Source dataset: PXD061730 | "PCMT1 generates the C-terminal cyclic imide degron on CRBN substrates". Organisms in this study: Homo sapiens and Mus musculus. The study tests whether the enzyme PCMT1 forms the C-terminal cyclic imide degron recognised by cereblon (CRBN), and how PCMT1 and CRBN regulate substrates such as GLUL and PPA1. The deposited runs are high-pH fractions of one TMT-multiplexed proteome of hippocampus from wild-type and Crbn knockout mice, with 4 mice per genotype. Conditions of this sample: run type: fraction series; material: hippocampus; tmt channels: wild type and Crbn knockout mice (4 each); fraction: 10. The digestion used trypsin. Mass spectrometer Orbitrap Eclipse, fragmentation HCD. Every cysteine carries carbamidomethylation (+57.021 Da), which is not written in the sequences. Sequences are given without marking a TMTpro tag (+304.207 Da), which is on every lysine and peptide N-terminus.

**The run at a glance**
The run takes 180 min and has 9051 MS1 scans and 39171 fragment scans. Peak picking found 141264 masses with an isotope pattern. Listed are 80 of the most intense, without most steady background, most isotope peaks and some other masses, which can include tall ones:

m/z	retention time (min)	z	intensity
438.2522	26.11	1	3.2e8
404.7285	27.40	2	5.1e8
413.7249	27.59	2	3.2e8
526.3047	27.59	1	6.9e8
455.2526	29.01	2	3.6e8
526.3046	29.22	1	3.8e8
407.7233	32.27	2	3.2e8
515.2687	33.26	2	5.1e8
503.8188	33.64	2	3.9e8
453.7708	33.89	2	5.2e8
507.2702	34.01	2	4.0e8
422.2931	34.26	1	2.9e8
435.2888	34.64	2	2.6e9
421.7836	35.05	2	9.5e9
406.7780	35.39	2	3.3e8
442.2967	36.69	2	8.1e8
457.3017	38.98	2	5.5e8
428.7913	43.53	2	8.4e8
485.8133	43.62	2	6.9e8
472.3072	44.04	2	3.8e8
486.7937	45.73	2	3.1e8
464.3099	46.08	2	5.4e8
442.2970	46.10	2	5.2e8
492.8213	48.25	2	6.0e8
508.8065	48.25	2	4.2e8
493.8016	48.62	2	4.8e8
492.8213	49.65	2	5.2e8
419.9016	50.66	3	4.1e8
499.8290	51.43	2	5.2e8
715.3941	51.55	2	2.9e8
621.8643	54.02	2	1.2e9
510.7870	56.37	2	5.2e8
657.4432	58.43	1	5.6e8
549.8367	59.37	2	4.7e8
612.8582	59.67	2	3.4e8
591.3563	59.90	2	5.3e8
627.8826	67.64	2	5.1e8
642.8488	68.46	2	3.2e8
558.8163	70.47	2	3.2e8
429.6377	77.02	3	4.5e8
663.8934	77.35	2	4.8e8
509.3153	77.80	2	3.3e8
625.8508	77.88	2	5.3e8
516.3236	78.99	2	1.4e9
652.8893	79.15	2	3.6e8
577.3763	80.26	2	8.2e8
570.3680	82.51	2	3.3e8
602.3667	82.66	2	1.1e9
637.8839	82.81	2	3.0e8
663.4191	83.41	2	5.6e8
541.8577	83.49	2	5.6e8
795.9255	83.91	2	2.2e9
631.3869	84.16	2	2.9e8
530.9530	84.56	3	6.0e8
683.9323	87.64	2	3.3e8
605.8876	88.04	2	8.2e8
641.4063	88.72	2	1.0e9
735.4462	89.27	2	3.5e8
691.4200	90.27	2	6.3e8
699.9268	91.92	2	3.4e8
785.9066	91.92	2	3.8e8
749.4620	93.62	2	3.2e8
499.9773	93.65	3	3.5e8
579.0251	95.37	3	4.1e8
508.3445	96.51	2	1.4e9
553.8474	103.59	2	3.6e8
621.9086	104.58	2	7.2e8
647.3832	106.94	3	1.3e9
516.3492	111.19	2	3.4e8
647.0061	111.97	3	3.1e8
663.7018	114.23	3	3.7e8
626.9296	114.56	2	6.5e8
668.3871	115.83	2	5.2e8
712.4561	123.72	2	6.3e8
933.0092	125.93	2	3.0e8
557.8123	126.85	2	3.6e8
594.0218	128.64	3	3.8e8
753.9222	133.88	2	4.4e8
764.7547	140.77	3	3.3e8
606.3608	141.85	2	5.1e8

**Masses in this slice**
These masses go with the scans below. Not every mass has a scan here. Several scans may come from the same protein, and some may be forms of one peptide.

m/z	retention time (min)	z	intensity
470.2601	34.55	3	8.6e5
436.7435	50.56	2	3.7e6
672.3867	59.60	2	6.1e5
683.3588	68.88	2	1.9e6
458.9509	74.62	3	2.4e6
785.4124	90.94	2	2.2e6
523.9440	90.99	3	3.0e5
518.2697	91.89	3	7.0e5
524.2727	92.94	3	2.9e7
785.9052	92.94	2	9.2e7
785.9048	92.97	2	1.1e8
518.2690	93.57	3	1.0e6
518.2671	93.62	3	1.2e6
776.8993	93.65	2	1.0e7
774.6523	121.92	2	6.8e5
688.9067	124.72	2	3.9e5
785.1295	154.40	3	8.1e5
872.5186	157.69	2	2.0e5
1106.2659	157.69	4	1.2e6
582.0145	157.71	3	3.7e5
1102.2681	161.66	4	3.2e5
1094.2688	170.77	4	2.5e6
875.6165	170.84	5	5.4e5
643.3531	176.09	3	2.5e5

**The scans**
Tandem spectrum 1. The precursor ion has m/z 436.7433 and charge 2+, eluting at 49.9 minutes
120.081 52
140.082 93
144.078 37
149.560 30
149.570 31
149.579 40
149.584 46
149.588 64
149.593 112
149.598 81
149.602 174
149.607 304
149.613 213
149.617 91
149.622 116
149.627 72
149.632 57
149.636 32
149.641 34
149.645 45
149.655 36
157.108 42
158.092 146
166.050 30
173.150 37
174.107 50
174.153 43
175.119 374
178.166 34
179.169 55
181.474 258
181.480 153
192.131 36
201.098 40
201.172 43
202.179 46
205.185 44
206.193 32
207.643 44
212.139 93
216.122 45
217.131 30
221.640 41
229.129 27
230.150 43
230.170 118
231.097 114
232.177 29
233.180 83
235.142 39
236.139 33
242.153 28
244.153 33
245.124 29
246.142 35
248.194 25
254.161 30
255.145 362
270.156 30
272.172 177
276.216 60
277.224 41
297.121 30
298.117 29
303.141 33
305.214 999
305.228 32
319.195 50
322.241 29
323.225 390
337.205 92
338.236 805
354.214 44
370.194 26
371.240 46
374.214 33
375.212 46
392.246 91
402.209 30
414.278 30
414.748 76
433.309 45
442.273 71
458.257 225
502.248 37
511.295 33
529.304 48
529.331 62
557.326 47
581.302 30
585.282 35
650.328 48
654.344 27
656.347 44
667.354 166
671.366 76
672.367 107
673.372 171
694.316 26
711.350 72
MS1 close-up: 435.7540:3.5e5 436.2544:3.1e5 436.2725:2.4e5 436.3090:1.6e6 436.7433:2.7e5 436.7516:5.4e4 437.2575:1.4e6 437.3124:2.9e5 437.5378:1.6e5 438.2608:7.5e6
Matched peaks: nothing assigned
Shortlist: none found

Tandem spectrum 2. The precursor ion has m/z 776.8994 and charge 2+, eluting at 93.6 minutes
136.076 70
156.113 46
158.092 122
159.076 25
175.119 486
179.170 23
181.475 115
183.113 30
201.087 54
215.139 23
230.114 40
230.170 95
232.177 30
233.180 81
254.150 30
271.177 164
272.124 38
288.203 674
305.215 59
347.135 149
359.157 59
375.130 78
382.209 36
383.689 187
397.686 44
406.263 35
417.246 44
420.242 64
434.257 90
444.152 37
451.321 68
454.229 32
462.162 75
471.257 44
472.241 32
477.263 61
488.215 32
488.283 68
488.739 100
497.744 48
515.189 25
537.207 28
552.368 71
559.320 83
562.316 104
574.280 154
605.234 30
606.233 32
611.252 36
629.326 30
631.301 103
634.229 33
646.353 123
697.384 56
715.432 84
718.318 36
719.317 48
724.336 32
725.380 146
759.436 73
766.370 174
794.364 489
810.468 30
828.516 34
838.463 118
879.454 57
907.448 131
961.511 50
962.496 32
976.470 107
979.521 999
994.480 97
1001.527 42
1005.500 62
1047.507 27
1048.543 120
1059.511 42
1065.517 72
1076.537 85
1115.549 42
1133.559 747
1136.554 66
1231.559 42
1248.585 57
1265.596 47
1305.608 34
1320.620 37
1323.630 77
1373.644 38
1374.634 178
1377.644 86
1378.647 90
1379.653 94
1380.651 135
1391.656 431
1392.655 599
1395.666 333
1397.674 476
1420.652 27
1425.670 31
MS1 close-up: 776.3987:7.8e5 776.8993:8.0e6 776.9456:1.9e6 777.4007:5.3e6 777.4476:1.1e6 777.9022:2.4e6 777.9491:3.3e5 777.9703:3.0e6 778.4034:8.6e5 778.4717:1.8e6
Matched peaks: 175.119 [y1 +R] | 288.203 [y2 +L] | 417.246 [y3 +E] | 488.283 [y4 +A] | 559.320 [y5 +A] | 646.353 [y6 +S] | 759.436 [y7 +I] | 979.521 [y9 +GY] | 1076.537 [y10 +N[-17.0265]] | 1133.559 [y11 +G] | 420.242 [b1 +D] | 477.263 [b2 +G] | 574.280 [b3 +N[-17.0265]] | 631.301 [b4 +G] | 794.364 [b5 +Y] | 907.448 [b6 +I] | 994.480 [b7 +S] | 1065.517 [b8 +A] | 1136.554 [b9 +A] | 1265.596 [b10 +E] | 158.092 [y1-NH3] | 271.177 [y2-NH3] | 471.257 [y4-NH3] | 629.326 [y6-NH3] | 961.511 [y9-H2O] | 962.496 [y9-NH3] | 1059.511 [y10-NH3] | 1115.549 [y11-H2O] | 976.470 [b7-H2O] | 1047.507 [b8-H2O] | 766.370 [a5] | 879.454 [a6] | 159.076 [int SA] | 201.087 [int AE] | 230.114 [int SAA] | 272.124 [int AAE] | 359.157 [int SAAE] | 375.130 [int GN[-17.0265]GY] | 136.076 [imm(Y)] | 305.215 [cleaved tag]
Shortlist:
  DGN[-17.0265]GYISAAELR | 0.90

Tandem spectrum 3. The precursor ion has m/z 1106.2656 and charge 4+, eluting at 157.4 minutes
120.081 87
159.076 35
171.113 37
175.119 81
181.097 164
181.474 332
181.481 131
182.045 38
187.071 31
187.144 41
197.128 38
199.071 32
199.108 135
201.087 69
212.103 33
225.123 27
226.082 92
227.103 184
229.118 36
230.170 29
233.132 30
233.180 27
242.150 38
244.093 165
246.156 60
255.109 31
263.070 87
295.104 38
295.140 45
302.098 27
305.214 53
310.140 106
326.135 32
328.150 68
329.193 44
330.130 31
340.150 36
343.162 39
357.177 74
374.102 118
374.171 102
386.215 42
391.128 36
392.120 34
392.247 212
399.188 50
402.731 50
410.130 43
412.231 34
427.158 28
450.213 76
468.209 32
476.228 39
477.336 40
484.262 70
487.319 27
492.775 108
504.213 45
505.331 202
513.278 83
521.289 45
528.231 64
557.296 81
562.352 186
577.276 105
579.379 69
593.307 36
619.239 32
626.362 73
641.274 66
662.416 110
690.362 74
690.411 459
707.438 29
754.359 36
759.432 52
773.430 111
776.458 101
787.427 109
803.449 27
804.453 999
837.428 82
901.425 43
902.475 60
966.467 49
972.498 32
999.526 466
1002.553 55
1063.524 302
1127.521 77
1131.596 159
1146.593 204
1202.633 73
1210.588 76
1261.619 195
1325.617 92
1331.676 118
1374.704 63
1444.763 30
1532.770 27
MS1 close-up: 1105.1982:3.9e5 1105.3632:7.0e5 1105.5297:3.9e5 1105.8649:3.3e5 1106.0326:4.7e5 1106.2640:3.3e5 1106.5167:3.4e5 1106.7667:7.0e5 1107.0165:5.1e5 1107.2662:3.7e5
Matched peaks: 175.119 [y1 +R] | 246.156 [y2 +A] | 641.274 [y5 +TMM[+31.9898]] | 754.359 [y6 +L] | 901.425 [y7 +F] | 1127.521 [y9 +PE] | 392.247 [b1 +S] | 505.331 [b2 +L] | 562.352 [b3 +G] | 690.411 [b4 +Q] | 804.453 [b5 +N] | 1002.553 [b7 +PT] | 1131.596 [b8 +E] | 1202.633 [b9 +A] | 1331.676 [b10 +E] | 1444.763 [b11 +L] | 487.319 [b2-H2O] | 787.427 [b5-NH3] | 477.336 [a2] | 662.416 [a4] | 776.458 [a5] | 244.093 [int ADG] | 302.098 [int DAD] | 310.140 [int PTE-H2O] | 328.150 [int PTE] | 330.130 [int EAE] | 343.162 [int NEV] | 357.177 [int LQD] | 374.171 [int FPE] | 391.128 [int QDM[+15.9949]] | 399.188 [int PTEA] | 504.213 [int LQDM[+15.9949]] | 528.231 [int PTEAE] | 120.081 [imm(F)] | 305.214 [cleaved tag]
Shortlist:
  SLGQNPTEAELQDM[+15.9949]INEVDADGNGTIDFPEFLTMM[+31.9898]AR | 0.20
  SLGQNPTEAELQDM[+15.9949]INEVDADGNGTIDFPEFLTM[+31.9898]MAR | 0.15
The doubt is over which residue is modified.

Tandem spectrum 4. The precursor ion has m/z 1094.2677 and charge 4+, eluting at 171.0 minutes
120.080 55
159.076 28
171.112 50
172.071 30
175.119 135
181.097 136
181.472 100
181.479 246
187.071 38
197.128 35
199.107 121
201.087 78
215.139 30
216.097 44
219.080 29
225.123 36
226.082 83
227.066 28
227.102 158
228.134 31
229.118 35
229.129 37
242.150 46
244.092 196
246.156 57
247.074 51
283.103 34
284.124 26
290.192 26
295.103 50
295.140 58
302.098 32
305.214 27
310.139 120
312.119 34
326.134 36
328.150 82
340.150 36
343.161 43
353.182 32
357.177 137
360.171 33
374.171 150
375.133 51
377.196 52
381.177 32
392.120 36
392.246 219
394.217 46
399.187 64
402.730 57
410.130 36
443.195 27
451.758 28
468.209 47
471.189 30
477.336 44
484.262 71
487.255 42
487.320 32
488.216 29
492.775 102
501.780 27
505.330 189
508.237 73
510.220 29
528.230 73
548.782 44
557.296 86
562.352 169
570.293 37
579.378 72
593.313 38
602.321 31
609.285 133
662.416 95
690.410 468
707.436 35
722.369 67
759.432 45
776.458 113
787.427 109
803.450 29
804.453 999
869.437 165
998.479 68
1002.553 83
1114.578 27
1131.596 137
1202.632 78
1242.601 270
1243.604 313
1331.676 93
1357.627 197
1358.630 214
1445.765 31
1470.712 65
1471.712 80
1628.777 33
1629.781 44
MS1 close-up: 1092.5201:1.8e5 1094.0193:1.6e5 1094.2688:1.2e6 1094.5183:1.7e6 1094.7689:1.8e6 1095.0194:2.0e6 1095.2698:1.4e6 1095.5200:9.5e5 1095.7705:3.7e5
Matched peaks: 175.119 [y1 +R] | 246.156 [y2 +A] | 377.196 [y3 +M] | 508.237 [y4 +M] | 609.285 [y5 +T] | 722.369 [y6 +L] | 869.437 [y7 +F] | 998.479 [y8 +E] | 1242.601 [y10 +FP] | 1357.627 [y11 +D] | 1470.712 [y12 +I] | 1628.777 [y14 +GT] | 392.246 [b1 +S] | 505.330 [b2 +L] | 562.352 [b3 +G] | 690.410 [b4 +Q] | 804.453 [b5 +N] | 1002.553 [b7 +PT] | 1131.596 [b8 +E] | 1202.632 [b9 +A] | 1331.676 [b10 +E] | 229.129 [y2-NH3] | 360.171 [y3-NH3] | 487.320 [b2-H2O] | 787.427 [b5-NH3] | 1114.578 [b8-NH3] | 477.336 [a2] | 662.416 [a4] | 776.458 [a5] | 159.076 [int GT] | 171.112 [int LG] | 172.071 [int GN] | 181.097 [int PT-H2O] | 187.071 [int DA] | 197.128 [int TI-H2O] | 199.107 [int PT] | 201.087 [int EA] | 215.139 [int TI] | 216.097 [int QD-CO] | 219.080 [int DM-CO] | 227.102 [int PE] | 228.134 [int IN] | 229.118 [int EV] | 242.150 [int LQ] | 244.092 [int QD] | 247.074 [int DM] | 302.098 [int DAD] | 310.139 [int PTE-H2O] | 328.150 [int PTE] | 343.161 [int NEV] | 357.177 [int LQD] | 374.171 [int FPE] | 375.133 [int QDM] | 399.187 [int PTEA] | 487.255 [int PEFL] | 488.216 [int LQDM] | 528.230 [int PTEAE] | 120.080 [imm(F)] | 305.214 [cleaved tag] | 1243.604 [y10 isotope] | 1358.630 [y11 isotope] | 1471.712 [y12 isotope] | 1629.781 [y14 isotope]
Shortlist:
  SLGQNPTEAELQDMINEVDADGNGTIDFPEFLTMMAR | 0.99

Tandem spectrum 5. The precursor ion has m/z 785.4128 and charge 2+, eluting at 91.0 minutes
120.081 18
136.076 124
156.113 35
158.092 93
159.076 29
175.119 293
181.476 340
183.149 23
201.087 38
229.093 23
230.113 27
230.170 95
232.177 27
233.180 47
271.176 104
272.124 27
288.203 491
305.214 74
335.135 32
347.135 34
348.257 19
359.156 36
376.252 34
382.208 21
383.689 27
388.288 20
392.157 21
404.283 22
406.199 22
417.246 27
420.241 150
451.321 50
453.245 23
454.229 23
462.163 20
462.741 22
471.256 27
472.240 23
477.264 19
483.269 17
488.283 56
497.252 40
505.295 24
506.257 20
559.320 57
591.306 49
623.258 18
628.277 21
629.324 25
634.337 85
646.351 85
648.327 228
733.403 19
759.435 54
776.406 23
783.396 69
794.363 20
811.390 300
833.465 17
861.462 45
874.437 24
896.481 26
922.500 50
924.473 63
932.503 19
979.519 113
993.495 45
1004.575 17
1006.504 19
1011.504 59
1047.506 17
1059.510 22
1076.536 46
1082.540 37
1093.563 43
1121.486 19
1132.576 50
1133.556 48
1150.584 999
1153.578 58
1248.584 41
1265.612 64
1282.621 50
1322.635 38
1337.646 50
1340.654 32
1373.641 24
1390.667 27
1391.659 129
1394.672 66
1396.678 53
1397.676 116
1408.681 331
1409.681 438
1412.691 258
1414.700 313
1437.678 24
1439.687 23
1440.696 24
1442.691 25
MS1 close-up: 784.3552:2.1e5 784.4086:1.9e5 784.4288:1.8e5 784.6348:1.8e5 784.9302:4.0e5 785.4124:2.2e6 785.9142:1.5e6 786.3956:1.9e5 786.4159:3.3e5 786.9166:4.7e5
Relative to scan 2, this peptide measures about 17.03 Da heavier. Recurring here: scan 2's y1, y2, y3, y4, y5, y6, y7 and y9. Shifted by that mass: that scan's b3 to 591.306, b4 to 648.327, b5 to 811.390, b6 to 924.473, b7 to 1011.504.
Matched peaks: 175.119 [y1 +R] | 288.203 [y2 +L] | 417.246 [y3 +E] | 488.283 [y4 +A] | 559.320 [y5 +A] | 646.351 [y6 +S] | 759.435 [y7 +I] | 922.500 [y8 +Y] | 979.519 [y9 +G] | 1093.563 [y10 +N] | 1150.584 [y11 +G] | 420.241 [b1 +D] | 477.264 [b2 +G] | 591.306 [b3 +N] | 648.327 [b4 +G] | 811.390 [b5 +Y] | 924.473 [b6 +I] | 1011.504 [b7 +S] | 1082.540 [b8 +A] | 1153.578 [b9 +A] | 1282.621 [b10 +E] | 158.092 [y1-NH3] | 271.176 [y2-NH3] | 471.256 [y4-NH3] | 629.324 [y6-NH3] | 1076.536 [y10-NH3] | 1132.576 [y11-H2O] | 1133.556 [y11-NH3] | 794.363 [b5-NH3] | 993.495 [b7-H2O] | 783.396 [a5] | 896.481 [a6] | 776.406 [p-H2O 2+] | 159.076 [int SA] | 201.087 [int AE] | 229.093 [int GNG] | 230.113 [int SAA] | 272.124 [int AAE] | 335.135 [int NGY] | 359.156 [int SAAE] | 392.157 [int GNGY] | 136.076 [imm(Y)] | 305.214 [cleaved tag]
Shortlist:
  DGNGYISAAELR | 0.99

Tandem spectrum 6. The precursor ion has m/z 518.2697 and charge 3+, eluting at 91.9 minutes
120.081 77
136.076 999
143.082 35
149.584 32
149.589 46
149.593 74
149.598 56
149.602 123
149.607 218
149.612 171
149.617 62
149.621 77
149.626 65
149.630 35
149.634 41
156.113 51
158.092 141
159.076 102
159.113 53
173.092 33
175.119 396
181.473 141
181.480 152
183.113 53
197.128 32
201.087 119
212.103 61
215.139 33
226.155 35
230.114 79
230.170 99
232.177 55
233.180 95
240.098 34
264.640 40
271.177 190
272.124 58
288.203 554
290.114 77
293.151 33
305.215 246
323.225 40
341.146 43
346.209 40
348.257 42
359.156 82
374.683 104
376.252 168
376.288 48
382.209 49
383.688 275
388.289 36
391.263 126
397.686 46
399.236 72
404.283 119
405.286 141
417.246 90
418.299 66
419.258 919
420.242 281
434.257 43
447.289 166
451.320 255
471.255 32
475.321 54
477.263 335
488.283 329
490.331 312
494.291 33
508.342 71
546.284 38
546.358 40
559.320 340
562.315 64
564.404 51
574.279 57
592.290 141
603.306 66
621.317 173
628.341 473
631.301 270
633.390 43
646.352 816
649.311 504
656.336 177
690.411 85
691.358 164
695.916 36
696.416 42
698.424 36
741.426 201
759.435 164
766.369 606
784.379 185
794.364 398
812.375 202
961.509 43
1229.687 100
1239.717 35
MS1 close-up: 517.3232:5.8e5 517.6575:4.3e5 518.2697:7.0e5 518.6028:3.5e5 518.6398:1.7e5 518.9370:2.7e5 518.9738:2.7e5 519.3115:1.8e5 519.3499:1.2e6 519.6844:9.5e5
Same neutral mass as scan 2, in a different charge state, but 2 min earlier. The peaks in common include that scan's b5, y1, y2, y3, y4, y5, y6 and y7.
Matched peaks: 175.119 [y1 +R] | 288.203 [y2 +L] | 417.246 [y3 +E] | 488.283 [y4 +A] | 559.320 [y5 +A] | 646.352 [y6 +S] | 759.435 [y7 +I] | 420.242 [b1 +D] | 477.263 [b2 +G] | 574.279 [b3 +N[-17.0265]] | 631.301 [b4 +G] | 794.364 [b5 +Y] | 158.092 [y1-NH3] | 271.177 [y2-NH3] | 399.236 [y3-H2O] | 471.255 [y4-NH3] | 628.341 [y6-H2O] | 741.426 [y7-H2O] | 961.509 [y9-H2O] | 546.284 [a3] | 603.306 [a4] | 766.369 [a5] | 143.082 [int AA] | 159.076 [int SA] | 173.092 [int AE-CO] | 201.087 [int AE] | 212.103 [int SAA-H2O] | 230.114 [int SAA] | 272.124 [int AAE] | 359.156 [int SAAE] | 136.076 [imm(Y)] | 305.215 [cleaved tag]
Shortlist:
  DGN[-17.0265]GYISAAELR | 0.75

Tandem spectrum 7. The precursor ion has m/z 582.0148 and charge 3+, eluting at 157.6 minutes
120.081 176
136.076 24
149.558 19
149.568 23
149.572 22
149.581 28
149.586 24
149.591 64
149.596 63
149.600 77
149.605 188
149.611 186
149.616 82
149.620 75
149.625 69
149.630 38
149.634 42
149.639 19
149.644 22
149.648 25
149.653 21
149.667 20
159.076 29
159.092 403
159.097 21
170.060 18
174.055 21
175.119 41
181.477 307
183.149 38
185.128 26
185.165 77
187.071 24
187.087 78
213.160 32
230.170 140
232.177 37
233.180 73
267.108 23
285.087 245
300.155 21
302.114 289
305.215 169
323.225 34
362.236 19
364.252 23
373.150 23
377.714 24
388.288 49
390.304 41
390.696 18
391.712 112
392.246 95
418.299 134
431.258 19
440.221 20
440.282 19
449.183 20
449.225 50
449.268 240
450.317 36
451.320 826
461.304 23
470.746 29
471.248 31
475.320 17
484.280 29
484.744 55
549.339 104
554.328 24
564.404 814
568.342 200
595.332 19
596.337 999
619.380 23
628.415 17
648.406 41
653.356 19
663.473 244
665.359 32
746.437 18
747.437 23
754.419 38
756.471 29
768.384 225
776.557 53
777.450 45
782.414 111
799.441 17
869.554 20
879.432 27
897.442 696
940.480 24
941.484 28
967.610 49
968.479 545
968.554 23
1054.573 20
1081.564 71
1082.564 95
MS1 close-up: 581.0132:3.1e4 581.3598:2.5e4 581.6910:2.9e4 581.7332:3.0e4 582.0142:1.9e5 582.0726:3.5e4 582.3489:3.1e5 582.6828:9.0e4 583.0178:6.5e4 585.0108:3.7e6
Matched peaks: 451.320 [y1 +K] | 564.404 [y2 +L] | 663.473 [y3 +V] | 776.557 [y4 +L] | 392.246 [b1 +S] | 449.268 [b2 +G] | 596.337 [b3 +F] | 782.414 [b4 +W] | 897.442 [b5 +D] | 968.479 [b6 +A] | 1081.564 [b7 +L] | 431.258 [b2-H2O] | 879.432 [b5-H2O] | 364.252 [a1] | 568.342 [a3] | 754.419 [a4] | 940.480 [a6] | 159.076 [int DA-CO] | 185.128 [int AL] | 185.165 [int LV-CO] | 187.071 [int DA] | 213.160 [int LV] | 300.155 [int DAL] | 302.114 [int WD] | 373.150 [int WDA] | 449.183 [int FWD] | 120.081 [imm(F)] | 159.092 [imm(W)] | 305.215 [cleaved tag] | 941.484 [a6 isotope] | 1082.564 [b7 isotope]
Shortlist:
  SGFWDALVLK | 0.99

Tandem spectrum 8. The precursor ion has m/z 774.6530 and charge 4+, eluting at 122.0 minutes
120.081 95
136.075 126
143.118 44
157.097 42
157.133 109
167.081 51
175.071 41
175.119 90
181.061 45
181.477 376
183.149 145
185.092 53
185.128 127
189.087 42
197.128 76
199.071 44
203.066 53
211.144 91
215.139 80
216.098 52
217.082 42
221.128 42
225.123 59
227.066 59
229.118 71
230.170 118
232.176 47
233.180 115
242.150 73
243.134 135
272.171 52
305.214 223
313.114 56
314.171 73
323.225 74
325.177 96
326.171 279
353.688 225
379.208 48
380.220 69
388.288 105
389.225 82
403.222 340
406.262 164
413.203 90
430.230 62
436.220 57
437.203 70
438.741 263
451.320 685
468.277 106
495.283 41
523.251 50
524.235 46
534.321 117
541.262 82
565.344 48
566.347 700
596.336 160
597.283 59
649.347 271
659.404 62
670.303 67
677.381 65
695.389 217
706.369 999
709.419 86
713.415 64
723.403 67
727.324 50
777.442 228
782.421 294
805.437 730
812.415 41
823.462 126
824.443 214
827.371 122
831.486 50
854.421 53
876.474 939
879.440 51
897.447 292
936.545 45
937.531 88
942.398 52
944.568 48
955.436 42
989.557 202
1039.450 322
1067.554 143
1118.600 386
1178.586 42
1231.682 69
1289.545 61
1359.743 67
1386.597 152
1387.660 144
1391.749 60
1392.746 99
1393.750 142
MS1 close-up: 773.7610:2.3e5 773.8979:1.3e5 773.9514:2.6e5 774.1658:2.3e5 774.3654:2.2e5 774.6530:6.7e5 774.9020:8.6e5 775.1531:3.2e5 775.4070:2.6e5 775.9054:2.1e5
Matched peaks: 451.320 [y1 +K] | 566.347 [y2 +D] | 695.389 [y3 +E] | 782.421 [y4 +S] | 897.447 [y5 +D] | 1067.554 [y7 +GL] | 406.262 [b1 +T] | 534.321 [b2 +Q] | 649.347 [b3 +D] | 706.369 [b4 +G] | 805.437 [b5 +V] | 876.474 [b6 +A] | 989.557 [b7 +L] | 1118.600 [b8 +E] | 1231.682 [b9 +I] | 1359.743 [b10 +Q] | 677.381 [y3-H2O] | 879.440 [y5-H2O] | 1178.586 [y8-H2O] | 777.442 [a5] | 157.097 [int GV] | 157.133 [int AL-CO] | 175.071 [int N[+0.9840]S-CO] | 183.149 [int PL-CO] | 185.128 [int AL] | 189.087 [int SE-CO] | 199.071 [int SE-H2O] | 203.066 [int N[+0.9840]S] | 211.144 [int PL] | 215.139 [int LE-CO] | 216.098 [int SQ] | 217.082 [int SE] | 225.123 [int LE-H2O] | 229.118 [int LN[+0.9840]] | 242.150 [int IQ] | 243.134 [int LE] | 314.171 [int ALE] | 326.171 [int PLN[+0.9840]] | 413.203 [int PLN[+0.9840]S] | 541.262 [int PLN[+0.9840]SQ] | 670.303 [int PLN[+0.9840]SQE] | 305.214 [cleaved tag]
Shortlist:
  TQDGVALEIQPLN[+0.9840]SQEGLDSEDK | 0.70
  TQDGVALEIQPLNSQ[+0.9840]EGLDSEDK | 0.10

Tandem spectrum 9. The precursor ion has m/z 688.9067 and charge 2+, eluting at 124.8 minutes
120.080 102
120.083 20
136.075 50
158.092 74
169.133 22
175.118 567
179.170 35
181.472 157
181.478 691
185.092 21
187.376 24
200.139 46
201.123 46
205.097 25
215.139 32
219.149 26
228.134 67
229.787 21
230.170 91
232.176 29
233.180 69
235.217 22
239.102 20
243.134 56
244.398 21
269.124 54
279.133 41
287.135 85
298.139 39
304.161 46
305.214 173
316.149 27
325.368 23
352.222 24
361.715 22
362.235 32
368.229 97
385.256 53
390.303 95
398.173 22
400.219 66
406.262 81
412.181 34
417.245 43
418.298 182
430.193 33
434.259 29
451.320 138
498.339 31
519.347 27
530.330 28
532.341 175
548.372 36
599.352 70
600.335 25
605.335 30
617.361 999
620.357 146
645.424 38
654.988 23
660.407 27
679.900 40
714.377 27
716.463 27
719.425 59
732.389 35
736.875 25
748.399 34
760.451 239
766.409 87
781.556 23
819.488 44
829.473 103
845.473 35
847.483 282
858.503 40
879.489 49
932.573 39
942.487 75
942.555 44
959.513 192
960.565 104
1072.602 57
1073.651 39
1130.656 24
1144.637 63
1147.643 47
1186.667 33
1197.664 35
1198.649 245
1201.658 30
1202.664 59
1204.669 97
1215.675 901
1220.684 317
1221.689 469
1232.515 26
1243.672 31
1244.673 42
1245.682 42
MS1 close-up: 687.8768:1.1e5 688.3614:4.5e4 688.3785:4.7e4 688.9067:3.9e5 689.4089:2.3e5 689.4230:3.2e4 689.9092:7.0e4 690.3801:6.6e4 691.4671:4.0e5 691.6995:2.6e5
Matched peaks: 175.118 [y1 +R] | 304.161 [y2 +Q[+0.9840]] | 417.245 [y3 +I] | 530.330 [y4 +I] | 617.361 [y5 +S] | 732.389 [y6 +D] | 845.473 [y7 +I] | 959.513 [y8 +N] | 418.298 [b1 +L] | 532.341 [b2 +N] | 645.424 [b3 +I] | 760.451 [b4 +D] | 847.483 [b5 +S] | 960.565 [b6 +I] | 1073.651 [b7 +I] | 158.092 [y1-NH3] | 287.135 [y2-NH3] | 400.219 [y3-NH3] | 599.352 [y5-H2O] | 600.335 [y5-NH3] | 714.377 [y6-H2O] | 942.487 [y8-NH3] | 829.473 [b5-H2O] | 942.555 [b6-H2O] | 390.303 [a1] | 819.488 [a5] | 932.573 [a6] | 679.900 [p-H2O 2+] | 298.139 [int IDS-H2O] | 316.149 [int IDS] | 430.193 [int NIDS] | 305.214 [cleaved tag]
Shortlist:
  LNIDSIIQ[+0.9840]R | 0.99

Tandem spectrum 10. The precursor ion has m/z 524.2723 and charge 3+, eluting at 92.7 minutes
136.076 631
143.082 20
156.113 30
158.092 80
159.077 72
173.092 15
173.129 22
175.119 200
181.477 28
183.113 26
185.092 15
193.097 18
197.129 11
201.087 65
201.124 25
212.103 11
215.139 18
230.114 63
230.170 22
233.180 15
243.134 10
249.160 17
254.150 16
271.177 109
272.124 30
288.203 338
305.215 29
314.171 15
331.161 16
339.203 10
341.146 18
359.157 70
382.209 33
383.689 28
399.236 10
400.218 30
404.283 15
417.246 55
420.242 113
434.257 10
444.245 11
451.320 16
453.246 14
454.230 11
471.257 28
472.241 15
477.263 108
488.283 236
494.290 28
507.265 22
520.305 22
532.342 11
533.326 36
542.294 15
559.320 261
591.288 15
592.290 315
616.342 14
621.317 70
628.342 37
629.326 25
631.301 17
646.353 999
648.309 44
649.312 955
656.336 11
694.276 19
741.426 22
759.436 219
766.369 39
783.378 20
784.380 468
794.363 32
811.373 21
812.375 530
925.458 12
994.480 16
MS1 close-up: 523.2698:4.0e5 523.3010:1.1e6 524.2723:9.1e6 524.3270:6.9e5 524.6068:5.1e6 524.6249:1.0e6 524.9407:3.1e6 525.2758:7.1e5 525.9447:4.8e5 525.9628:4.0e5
Against scan 5, the neutral mass is about 0.98 Da heavier. The peaks in common include scan 5's b2, y1, y2, y3, y4, y5, y6 and y7. Moved by the same mass: that scan's b3 to 592.290, b4 to 649.312, b5 to 812.375, b6 to 925.458.
Matched peaks: 175.119 [y1 +R] | 288.203 [y2 +L] | 417.246 [y3 +E] | 488.283 [y4 +A] | 559.320 [y5 +A] | 646.353 [y6 +S] | 759.436 [y7 +I] | 420.242 [b1 +D] | 477.263 [b2 +G] | 592.290 [b3 +N[+0.9840]] | 649.312 [b4 +G] | 812.375 [b5 +Y] | 925.458 [b6 +I] | 158.092 [y1-NH3] | 271.177 [y2-NH3] | 399.236 [y3-H2O] | 400.218 [y3-NH3] | 471.257 [y4-NH3] | 542.294 [y5-NH3] | 628.342 [y6-H2O] | 629.326 [y6-NH3] | 741.426 [y7-H2O] | 631.301 [b4-H2O] | 794.363 [b5-H2O] | 994.480 [b7-H2O] | 621.317 [a4] | 784.380 [a5] | 143.082 [int AA] | 159.077 [int SA] | 173.092 [int AE-CO] | 173.129 [int IS-CO] | 183.113 [int IS-H2O] | 201.087 [int AE] | 201.124 [int IS] | 212.103 [int SAA-H2O] | 215.139 [int EL-CO] | 230.114 [int SAA] | 243.134 [int EL] | 272.124 [int AAE] | 314.171 [int AEL] | 359.157 [int SAAE] | 136.076 [imm(Y)] | 305.215 [cleaved tag]
Shortlist:
  DGN[+0.9840]GYISAAELR | 0.99

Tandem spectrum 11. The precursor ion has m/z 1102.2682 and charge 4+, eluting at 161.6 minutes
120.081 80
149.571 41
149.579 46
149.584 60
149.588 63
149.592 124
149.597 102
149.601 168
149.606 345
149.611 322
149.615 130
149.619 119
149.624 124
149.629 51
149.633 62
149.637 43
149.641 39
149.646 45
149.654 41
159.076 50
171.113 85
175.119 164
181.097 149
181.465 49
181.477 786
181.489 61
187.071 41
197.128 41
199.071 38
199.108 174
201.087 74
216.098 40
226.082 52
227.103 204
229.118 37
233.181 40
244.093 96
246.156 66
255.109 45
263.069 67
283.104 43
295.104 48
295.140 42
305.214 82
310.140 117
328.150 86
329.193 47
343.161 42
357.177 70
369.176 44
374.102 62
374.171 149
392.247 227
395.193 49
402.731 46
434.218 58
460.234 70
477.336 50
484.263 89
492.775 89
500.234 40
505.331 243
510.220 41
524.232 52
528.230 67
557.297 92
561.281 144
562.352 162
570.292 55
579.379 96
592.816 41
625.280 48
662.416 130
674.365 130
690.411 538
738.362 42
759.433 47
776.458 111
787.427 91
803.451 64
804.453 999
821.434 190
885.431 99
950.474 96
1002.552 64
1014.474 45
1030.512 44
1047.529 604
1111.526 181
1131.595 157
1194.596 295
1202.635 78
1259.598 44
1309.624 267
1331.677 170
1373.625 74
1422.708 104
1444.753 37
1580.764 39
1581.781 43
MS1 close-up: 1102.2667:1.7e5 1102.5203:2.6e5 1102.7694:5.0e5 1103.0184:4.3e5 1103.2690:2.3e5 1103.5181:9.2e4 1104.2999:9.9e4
Against scan 4, this peptide measures about 32.00 Da heavier. Recurring here: scan 4's b4, b5, b7, b8, b9, b10, y1 and y2.
Matched peaks: 175.119 [y1 +R] | 246.156 [y2 +A] | 524.232 [y4 +MM[+15.9949]] | 625.280 [y5 +T] | 738.362 [y6 +L] | 885.431 [y7 +F] | 1014.474 [y8 +E] | 1111.526 [y9 +P] | 1373.625 [y11 +DF] | 392.247 [b1 +S] | 505.331 [b2 +L] | 562.352 [b3 +G] | 690.411 [b4 +Q] | 804.453 [b5 +N] | 1002.552 [b7 +PT] | 1131.595 [b8 +E] | 1202.635 [b9 +A] | 1331.677 [b10 +E] | 1444.753 [b11 +L] | 329.193 [y3-CH4SO] | 460.234 [y4-CH4SO] | 561.281 [y5-CH4SO] | 674.365 [y6-CH4SO] | 821.434 [y7-CH4SO] | 434.218 [y7-H2O 2+] | 950.474 [y8-CH4SO] | 1047.529 [y9-CH4SO] | 1194.596 [y10-CH4SO] | 1309.624 [y11-CH4SO] | 1422.708 [y12-CH4SO] | 787.427 [b5-NH3] | 477.336 [a2] | 662.416 [a4] | 776.458 [a5] | 244.093 [int ADG] | 310.140 [int PTE-H2O] | 328.150 [int PTE] | 343.161 [int NEV] | 357.177 [int LQD] | 374.171 [int FPE] | 528.230 [int PTEAE] | 120.081 [imm(F)] | 305.214 [cleaved tag]
Shortlist:
  SLGQNPTEAELQDM[+15.9949]INEVDADGNGTIDFPEFLTMM[+15.9949]AR | 0.55
  SLGQNPTEAELQDM[+15.9949]INEVDADGNGTIDFPEFLTM[+15.9949]MAR | 0.45
The doubt is over which residue is modified.

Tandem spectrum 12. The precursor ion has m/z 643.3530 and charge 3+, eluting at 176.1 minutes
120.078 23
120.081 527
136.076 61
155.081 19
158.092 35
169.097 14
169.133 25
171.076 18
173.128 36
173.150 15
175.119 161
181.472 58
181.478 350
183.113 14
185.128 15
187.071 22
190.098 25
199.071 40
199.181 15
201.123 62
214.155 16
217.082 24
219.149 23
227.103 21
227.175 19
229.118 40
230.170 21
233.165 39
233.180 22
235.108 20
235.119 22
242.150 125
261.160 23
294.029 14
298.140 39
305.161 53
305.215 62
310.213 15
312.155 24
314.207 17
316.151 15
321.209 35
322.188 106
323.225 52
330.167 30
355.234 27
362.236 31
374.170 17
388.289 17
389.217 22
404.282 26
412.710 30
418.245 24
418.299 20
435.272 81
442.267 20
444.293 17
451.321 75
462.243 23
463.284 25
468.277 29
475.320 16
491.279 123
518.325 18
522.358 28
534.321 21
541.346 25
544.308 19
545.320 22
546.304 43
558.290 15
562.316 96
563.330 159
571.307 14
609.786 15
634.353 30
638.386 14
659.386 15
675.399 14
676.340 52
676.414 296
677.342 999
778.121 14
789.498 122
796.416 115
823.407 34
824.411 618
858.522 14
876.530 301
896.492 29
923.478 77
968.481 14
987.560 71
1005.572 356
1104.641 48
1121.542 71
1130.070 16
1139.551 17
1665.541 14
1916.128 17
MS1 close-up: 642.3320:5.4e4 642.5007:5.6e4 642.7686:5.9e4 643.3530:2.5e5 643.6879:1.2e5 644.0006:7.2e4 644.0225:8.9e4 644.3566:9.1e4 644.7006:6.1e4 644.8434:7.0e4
Matched peaks: 175.119 [y1 +R] | 322.188 [y2 +F] | 435.272 [y3 +L] | 563.330 [y4 +Q] | 676.414 [y5 +L] | 789.498 [y6 +L] | 876.530 [y7 +S] | 1005.572 [y8 +E] | 1104.641 [y9 +V] | 362.236 [b1 +G] | 491.279 [b2 +E] | 562.316 [b3 +A] | 677.342 [b4 +D] | 824.411 [b5 +F] | 923.478 [b6 +V] | 1139.551 [b8 +ES] | 158.092 [y1-NH3] | 305.161 [y2-NH3] | 418.245 [y3-NH3] | 545.320 [y4-H2O] | 546.304 [y4-NH3] | 659.386 [y5-NH3] | 858.522 [y7-H2O] | 987.560 [y8-H2O] | 544.308 [b3-H2O] | 1121.542 [b8-H2O] | 463.284 [a2] | 534.321 [a3] | 796.416 [a5] | 173.128 [int SL-CO] | 183.113 [int SL-H2O] | 187.071 [int AD] | 199.071 [int ES-H2O] | 199.181 [int LL-CO] | 201.123 [int SL] | 214.155 [int LQ-CO] | 217.082 [int ES] | 227.175 [int LL] | 229.118 [int VE] | 233.165 [int LF-CO] | 242.150 [int LQ] | 261.160 [int LF] | 298.140 [int VES-H2O] | 312.155 [int ESL-H2O] | 314.207 [int SLL] | 316.151 [int VES] | 330.167 [int ESL] | 355.234 [int LLQ] | 389.217 [int QLF] | 442.267 [int SLLQ] | 120.081 [imm(F)] | 305.215 [cleaved tag]
Shortlist:
  GEADFVESLLQLFR | 0.99

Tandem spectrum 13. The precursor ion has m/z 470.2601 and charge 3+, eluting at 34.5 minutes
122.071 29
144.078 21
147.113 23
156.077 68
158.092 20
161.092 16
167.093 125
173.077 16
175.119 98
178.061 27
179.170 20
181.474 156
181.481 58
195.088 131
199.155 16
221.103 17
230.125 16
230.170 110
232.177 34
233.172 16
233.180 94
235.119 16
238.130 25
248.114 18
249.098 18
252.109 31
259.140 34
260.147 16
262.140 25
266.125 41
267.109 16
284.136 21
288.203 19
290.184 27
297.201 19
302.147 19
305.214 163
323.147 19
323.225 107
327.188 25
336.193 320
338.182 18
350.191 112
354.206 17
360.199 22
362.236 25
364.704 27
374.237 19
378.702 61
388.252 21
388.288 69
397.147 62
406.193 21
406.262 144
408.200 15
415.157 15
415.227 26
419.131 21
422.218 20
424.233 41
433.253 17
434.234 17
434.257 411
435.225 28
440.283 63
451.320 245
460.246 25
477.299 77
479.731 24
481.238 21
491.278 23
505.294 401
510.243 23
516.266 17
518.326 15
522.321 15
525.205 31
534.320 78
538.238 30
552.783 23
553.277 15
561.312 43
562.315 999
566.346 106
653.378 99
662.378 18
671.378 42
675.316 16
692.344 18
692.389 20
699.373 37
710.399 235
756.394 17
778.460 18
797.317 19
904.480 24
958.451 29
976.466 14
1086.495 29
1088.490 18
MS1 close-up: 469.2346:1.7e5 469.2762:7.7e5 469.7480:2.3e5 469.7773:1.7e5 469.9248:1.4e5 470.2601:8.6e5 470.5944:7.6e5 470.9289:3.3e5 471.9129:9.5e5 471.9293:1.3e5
Matched peaks: 451.320 [y1 +K] | 566.346 [y2 +D] | 653.378 [y3 +S] | 710.399 [y4 +G] | 424.233 [y5 2+ +H] | 904.480 [y6 +G] | 434.257 [b1 +E] | 505.294 [b2 +A] | 562.315 [b3 +G] | 699.373 [b4 +H] | 350.191 [b4 2+] | 756.394 [b5 +G] | 378.702 [b5 2+] | 422.218 [b6 2+ +S] | 958.451 [b7 +D] | 479.731 [b7 2+] | 692.389 [y4-H2O] | 415.227 [y5-H2O 2+] | 406.262 [a1] | 477.299 [a2] | 534.320 [a3] | 671.378 [a4] | 167.093 [int GH-CO] | 195.088 [int GH] | 252.109 [int GHG] | 266.125 [int AGH] | 323.147 [int AGHG] | 397.147 [int HGSD] | 305.214 [cleaved tag]
Shortlist:
  EAGHGSDK | 0.99

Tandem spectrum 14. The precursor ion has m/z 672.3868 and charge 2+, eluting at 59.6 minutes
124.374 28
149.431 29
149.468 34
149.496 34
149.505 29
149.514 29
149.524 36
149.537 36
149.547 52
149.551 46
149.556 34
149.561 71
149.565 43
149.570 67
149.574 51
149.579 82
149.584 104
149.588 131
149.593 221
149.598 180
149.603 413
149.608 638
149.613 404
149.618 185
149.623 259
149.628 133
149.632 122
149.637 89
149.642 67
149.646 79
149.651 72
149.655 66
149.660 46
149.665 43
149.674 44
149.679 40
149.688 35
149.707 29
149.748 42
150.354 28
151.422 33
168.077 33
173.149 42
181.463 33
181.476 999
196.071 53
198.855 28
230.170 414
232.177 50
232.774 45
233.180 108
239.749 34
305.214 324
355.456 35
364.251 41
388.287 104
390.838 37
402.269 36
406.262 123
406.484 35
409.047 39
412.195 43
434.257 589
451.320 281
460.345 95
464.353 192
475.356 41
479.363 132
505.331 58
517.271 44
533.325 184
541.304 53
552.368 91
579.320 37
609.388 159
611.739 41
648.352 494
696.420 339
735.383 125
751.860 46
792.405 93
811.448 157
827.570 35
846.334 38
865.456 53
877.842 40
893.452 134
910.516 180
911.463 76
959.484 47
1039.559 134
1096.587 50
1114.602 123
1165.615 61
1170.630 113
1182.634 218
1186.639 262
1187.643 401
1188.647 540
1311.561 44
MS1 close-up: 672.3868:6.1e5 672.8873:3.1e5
Matched peaks: 451.320 [y1 +K] | 552.368 [y2 +T] | 609.388 [y3 +G] | 696.420 [y4 +S] | 811.448 [y5 +D] | 910.516 [y6 +V] | 434.257 [b1 +E] | 533.325 [b2 +V] | 648.352 [b3 +D] | 735.383 [b4 +S] | 792.405 [b5 +G] | 893.452 [b6 +T] | 406.262 [a1] | 505.331 [a2] | 865.456 [a6] | 305.214 [cleaved tag]
Shortlist:
  EVDSGTK | 0.99

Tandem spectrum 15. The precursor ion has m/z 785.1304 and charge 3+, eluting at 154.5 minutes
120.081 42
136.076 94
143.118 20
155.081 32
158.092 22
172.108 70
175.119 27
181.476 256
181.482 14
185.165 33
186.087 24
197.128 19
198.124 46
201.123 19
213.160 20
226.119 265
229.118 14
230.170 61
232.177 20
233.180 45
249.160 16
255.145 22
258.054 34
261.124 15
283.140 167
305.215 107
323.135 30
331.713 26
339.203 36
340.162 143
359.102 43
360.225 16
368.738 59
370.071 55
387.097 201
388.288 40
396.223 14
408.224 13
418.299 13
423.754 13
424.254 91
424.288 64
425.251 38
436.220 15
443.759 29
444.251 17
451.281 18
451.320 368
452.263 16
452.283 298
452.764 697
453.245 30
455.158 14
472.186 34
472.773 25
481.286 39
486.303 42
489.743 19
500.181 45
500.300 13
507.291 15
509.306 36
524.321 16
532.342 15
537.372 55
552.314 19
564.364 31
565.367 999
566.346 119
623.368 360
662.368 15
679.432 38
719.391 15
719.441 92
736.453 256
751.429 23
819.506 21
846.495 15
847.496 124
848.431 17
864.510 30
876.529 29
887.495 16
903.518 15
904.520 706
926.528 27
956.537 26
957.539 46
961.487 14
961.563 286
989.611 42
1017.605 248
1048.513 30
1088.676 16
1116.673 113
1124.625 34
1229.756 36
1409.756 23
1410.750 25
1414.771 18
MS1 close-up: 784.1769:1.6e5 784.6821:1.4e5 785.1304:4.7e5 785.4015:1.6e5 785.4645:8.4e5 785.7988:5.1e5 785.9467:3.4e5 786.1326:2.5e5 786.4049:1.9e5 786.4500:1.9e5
Matched peaks: 451.320 [y1 +K] | 566.346 [y2 +D] | 623.368 [y3 +G] | 736.453 [y4 +I] | 864.510 [y5 +Q] | 961.563 [y6 +P] | 481.286 [y6 2+] | 1124.625 [y7 +Y] | 452.283 [b1 +F] | 565.367 [b2 +L] | 719.441 [b4 +PG] | 847.496 [b5 +Q] | 904.520 [b6 +G] | 1017.605 [b7 +L] | 1116.673 [b8 +V] | 1229.756 [b9 +L] | 423.754 [y5-H2O 2+] | 472.773 [y6-NH3 2+] | 887.495 [b6-NH3] | 424.288 [a1] | 537.372 [a2] | 819.506 [a5] | 876.529 [a6] | 989.611 [a7] | 1088.676 [a8] | 155.081 [int PG] | 158.092 [int GQ-CO] | 185.165 [int LV-CO] | 186.087 [int GQ] | 198.124 [int PQ-CO] | 213.160 [int LV] | 226.119 [int PQ] | 261.124 [int YP] | 283.140 [int PGQ] | 339.203 [int PQI] | 340.162 [int PGQG] | 396.223 [int LPGQ] | 453.245 [int PGQGL] | 552.314 [int PGQGLV] | 120.081 [imm(F)] | 136.076 [imm(Y)] | 305.215 [cleaved tag]
Shortlist:
  FLPGQGLVLYPQIGDK | 0.99

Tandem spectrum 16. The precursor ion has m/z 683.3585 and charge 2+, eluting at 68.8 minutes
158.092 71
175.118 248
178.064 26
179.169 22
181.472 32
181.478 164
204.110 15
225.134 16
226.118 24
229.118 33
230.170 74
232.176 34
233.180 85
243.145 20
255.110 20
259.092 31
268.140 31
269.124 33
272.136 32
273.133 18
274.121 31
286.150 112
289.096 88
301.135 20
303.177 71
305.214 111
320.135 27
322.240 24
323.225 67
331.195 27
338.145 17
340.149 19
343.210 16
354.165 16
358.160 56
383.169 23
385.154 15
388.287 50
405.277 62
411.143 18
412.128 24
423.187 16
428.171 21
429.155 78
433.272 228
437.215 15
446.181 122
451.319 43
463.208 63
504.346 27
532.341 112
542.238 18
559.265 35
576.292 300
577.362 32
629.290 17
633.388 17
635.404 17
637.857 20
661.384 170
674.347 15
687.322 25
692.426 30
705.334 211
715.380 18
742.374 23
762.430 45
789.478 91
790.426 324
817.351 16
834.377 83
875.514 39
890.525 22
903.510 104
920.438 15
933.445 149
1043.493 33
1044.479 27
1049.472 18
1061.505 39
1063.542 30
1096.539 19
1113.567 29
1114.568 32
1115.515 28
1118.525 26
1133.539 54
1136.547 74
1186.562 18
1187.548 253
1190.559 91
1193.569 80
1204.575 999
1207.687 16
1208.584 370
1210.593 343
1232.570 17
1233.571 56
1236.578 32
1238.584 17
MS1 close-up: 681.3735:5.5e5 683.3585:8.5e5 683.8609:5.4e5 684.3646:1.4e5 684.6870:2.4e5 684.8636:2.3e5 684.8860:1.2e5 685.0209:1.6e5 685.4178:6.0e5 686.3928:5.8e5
Matched peaks: 175.118 [y1 +R] | 303.177 [y2 +Q] | 463.208 [y3 +C] | 576.292 [y4 +L] | 705.334 [y5 +E] | 834.377 [y6 +E] | 933.445 [y7 +V] | 433.272 [b1 +Q] | 532.341 [b2 +V] | 661.384 [b3 +E] | 790.426 [b4 +E] | 903.510 [b5 +L] | 1063.542 [b6 +C] | 158.092 [y1-NH3] | 286.150 [y2-NH3] | 446.181 [y3-NH3] | 559.265 [y4-NH3] | 687.322 [y5-H2O] | 817.351 [y6-NH3] | 405.277 [a1] | 504.346 [a2] | 633.388 [a3] | 762.430 [a4] | 875.514 [a5] | 674.347 [p-H2O 2+] | 340.149 [int VEE-H2O] | 358.160 [int VEE] | 305.214 [cleaved tag]
Shortlist:
  QVEELCQR | 0.99

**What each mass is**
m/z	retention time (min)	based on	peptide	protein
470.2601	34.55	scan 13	EAGHGSDK	Atp2b4
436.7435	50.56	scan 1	unknown	-
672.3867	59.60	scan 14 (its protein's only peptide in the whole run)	EVDSGTK	Limd2 (rests on one peptide)
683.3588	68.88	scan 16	QVEELCQR	Rnf40
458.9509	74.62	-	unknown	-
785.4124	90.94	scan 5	DGNGYISAAELR	Calm1
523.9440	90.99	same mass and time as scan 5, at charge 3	DGNGYISAAELR	Calm1
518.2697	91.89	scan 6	DGN[-17.0265]GYISAAELR (uncertain)	Calm1, if the peptide is right
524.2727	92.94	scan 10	DGN[+0.9840]GYISAAELR	Calm1
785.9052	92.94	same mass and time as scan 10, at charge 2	DGN[+0.9840]GYISAAELR	Calm1
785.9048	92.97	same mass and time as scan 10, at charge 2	DGN[+0.9840]GYISAAELR	Calm1
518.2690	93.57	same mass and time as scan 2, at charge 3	DGN[-17.0265]GYISAAELR	Calm1
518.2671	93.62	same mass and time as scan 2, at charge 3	DGN[-17.0265]GYISAAELR	Calm1
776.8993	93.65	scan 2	DGN[-17.0265]GYISAAELR	Calm1
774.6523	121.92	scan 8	TQDGVALEIQPLN[+0.9840]SQEGLDSEDK (uncertain)	Atp2b4
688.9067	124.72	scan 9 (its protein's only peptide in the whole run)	LNIDSIIQ[+0.9840]R	Ppp1cc (rests on one peptide)
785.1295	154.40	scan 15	FLPGQGLVLYPQIGDK	Efnb2
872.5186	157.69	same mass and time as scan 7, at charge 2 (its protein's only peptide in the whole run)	SGFWDALVLK	Tdrp (rests on one peptide)
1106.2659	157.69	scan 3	SLGQNPTEAELQDM[+15.9949]INEVDADGNGTIDFPEFLTMM[+31.9898]AR (only a guess)	Calm1, if the peptide is right
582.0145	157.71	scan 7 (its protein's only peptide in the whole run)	SGFWDALVLK	Tdrp (rests on one peptide)
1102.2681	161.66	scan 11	SLGQNPTEAELQDM[+15.9949]INEVDADGNGTIDFPEFLTMM[+15.9949]AR (site uncertain)	Calm1
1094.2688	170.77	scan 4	SLGQNPTEAELQDMINEVDADGNGTIDFPEFLTMMAR	Calm1
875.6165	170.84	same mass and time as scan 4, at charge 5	SLGQNPTEAELQDMINEVDADGNGTIDFPEFLTMMAR	Calm1
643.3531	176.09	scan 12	GEADFVESLLQLFR	Dock1

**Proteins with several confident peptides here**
- Scans 2, 4, 5, 10 and 11: 2 peptides of Calmodulin-1 (Calm1, P0DP26). These scans cover residues 39-75 and 96-107 of its 149 residues. Scans 3 and 6 may belong here too.
- Scans 8 and 13: 2 peptides of Plasma membrane calcium-transporting ATPase 4 (Atp2b4, Q6Q477). These scans cover residues 316-338 and 1060-1067 of its 1205 residues.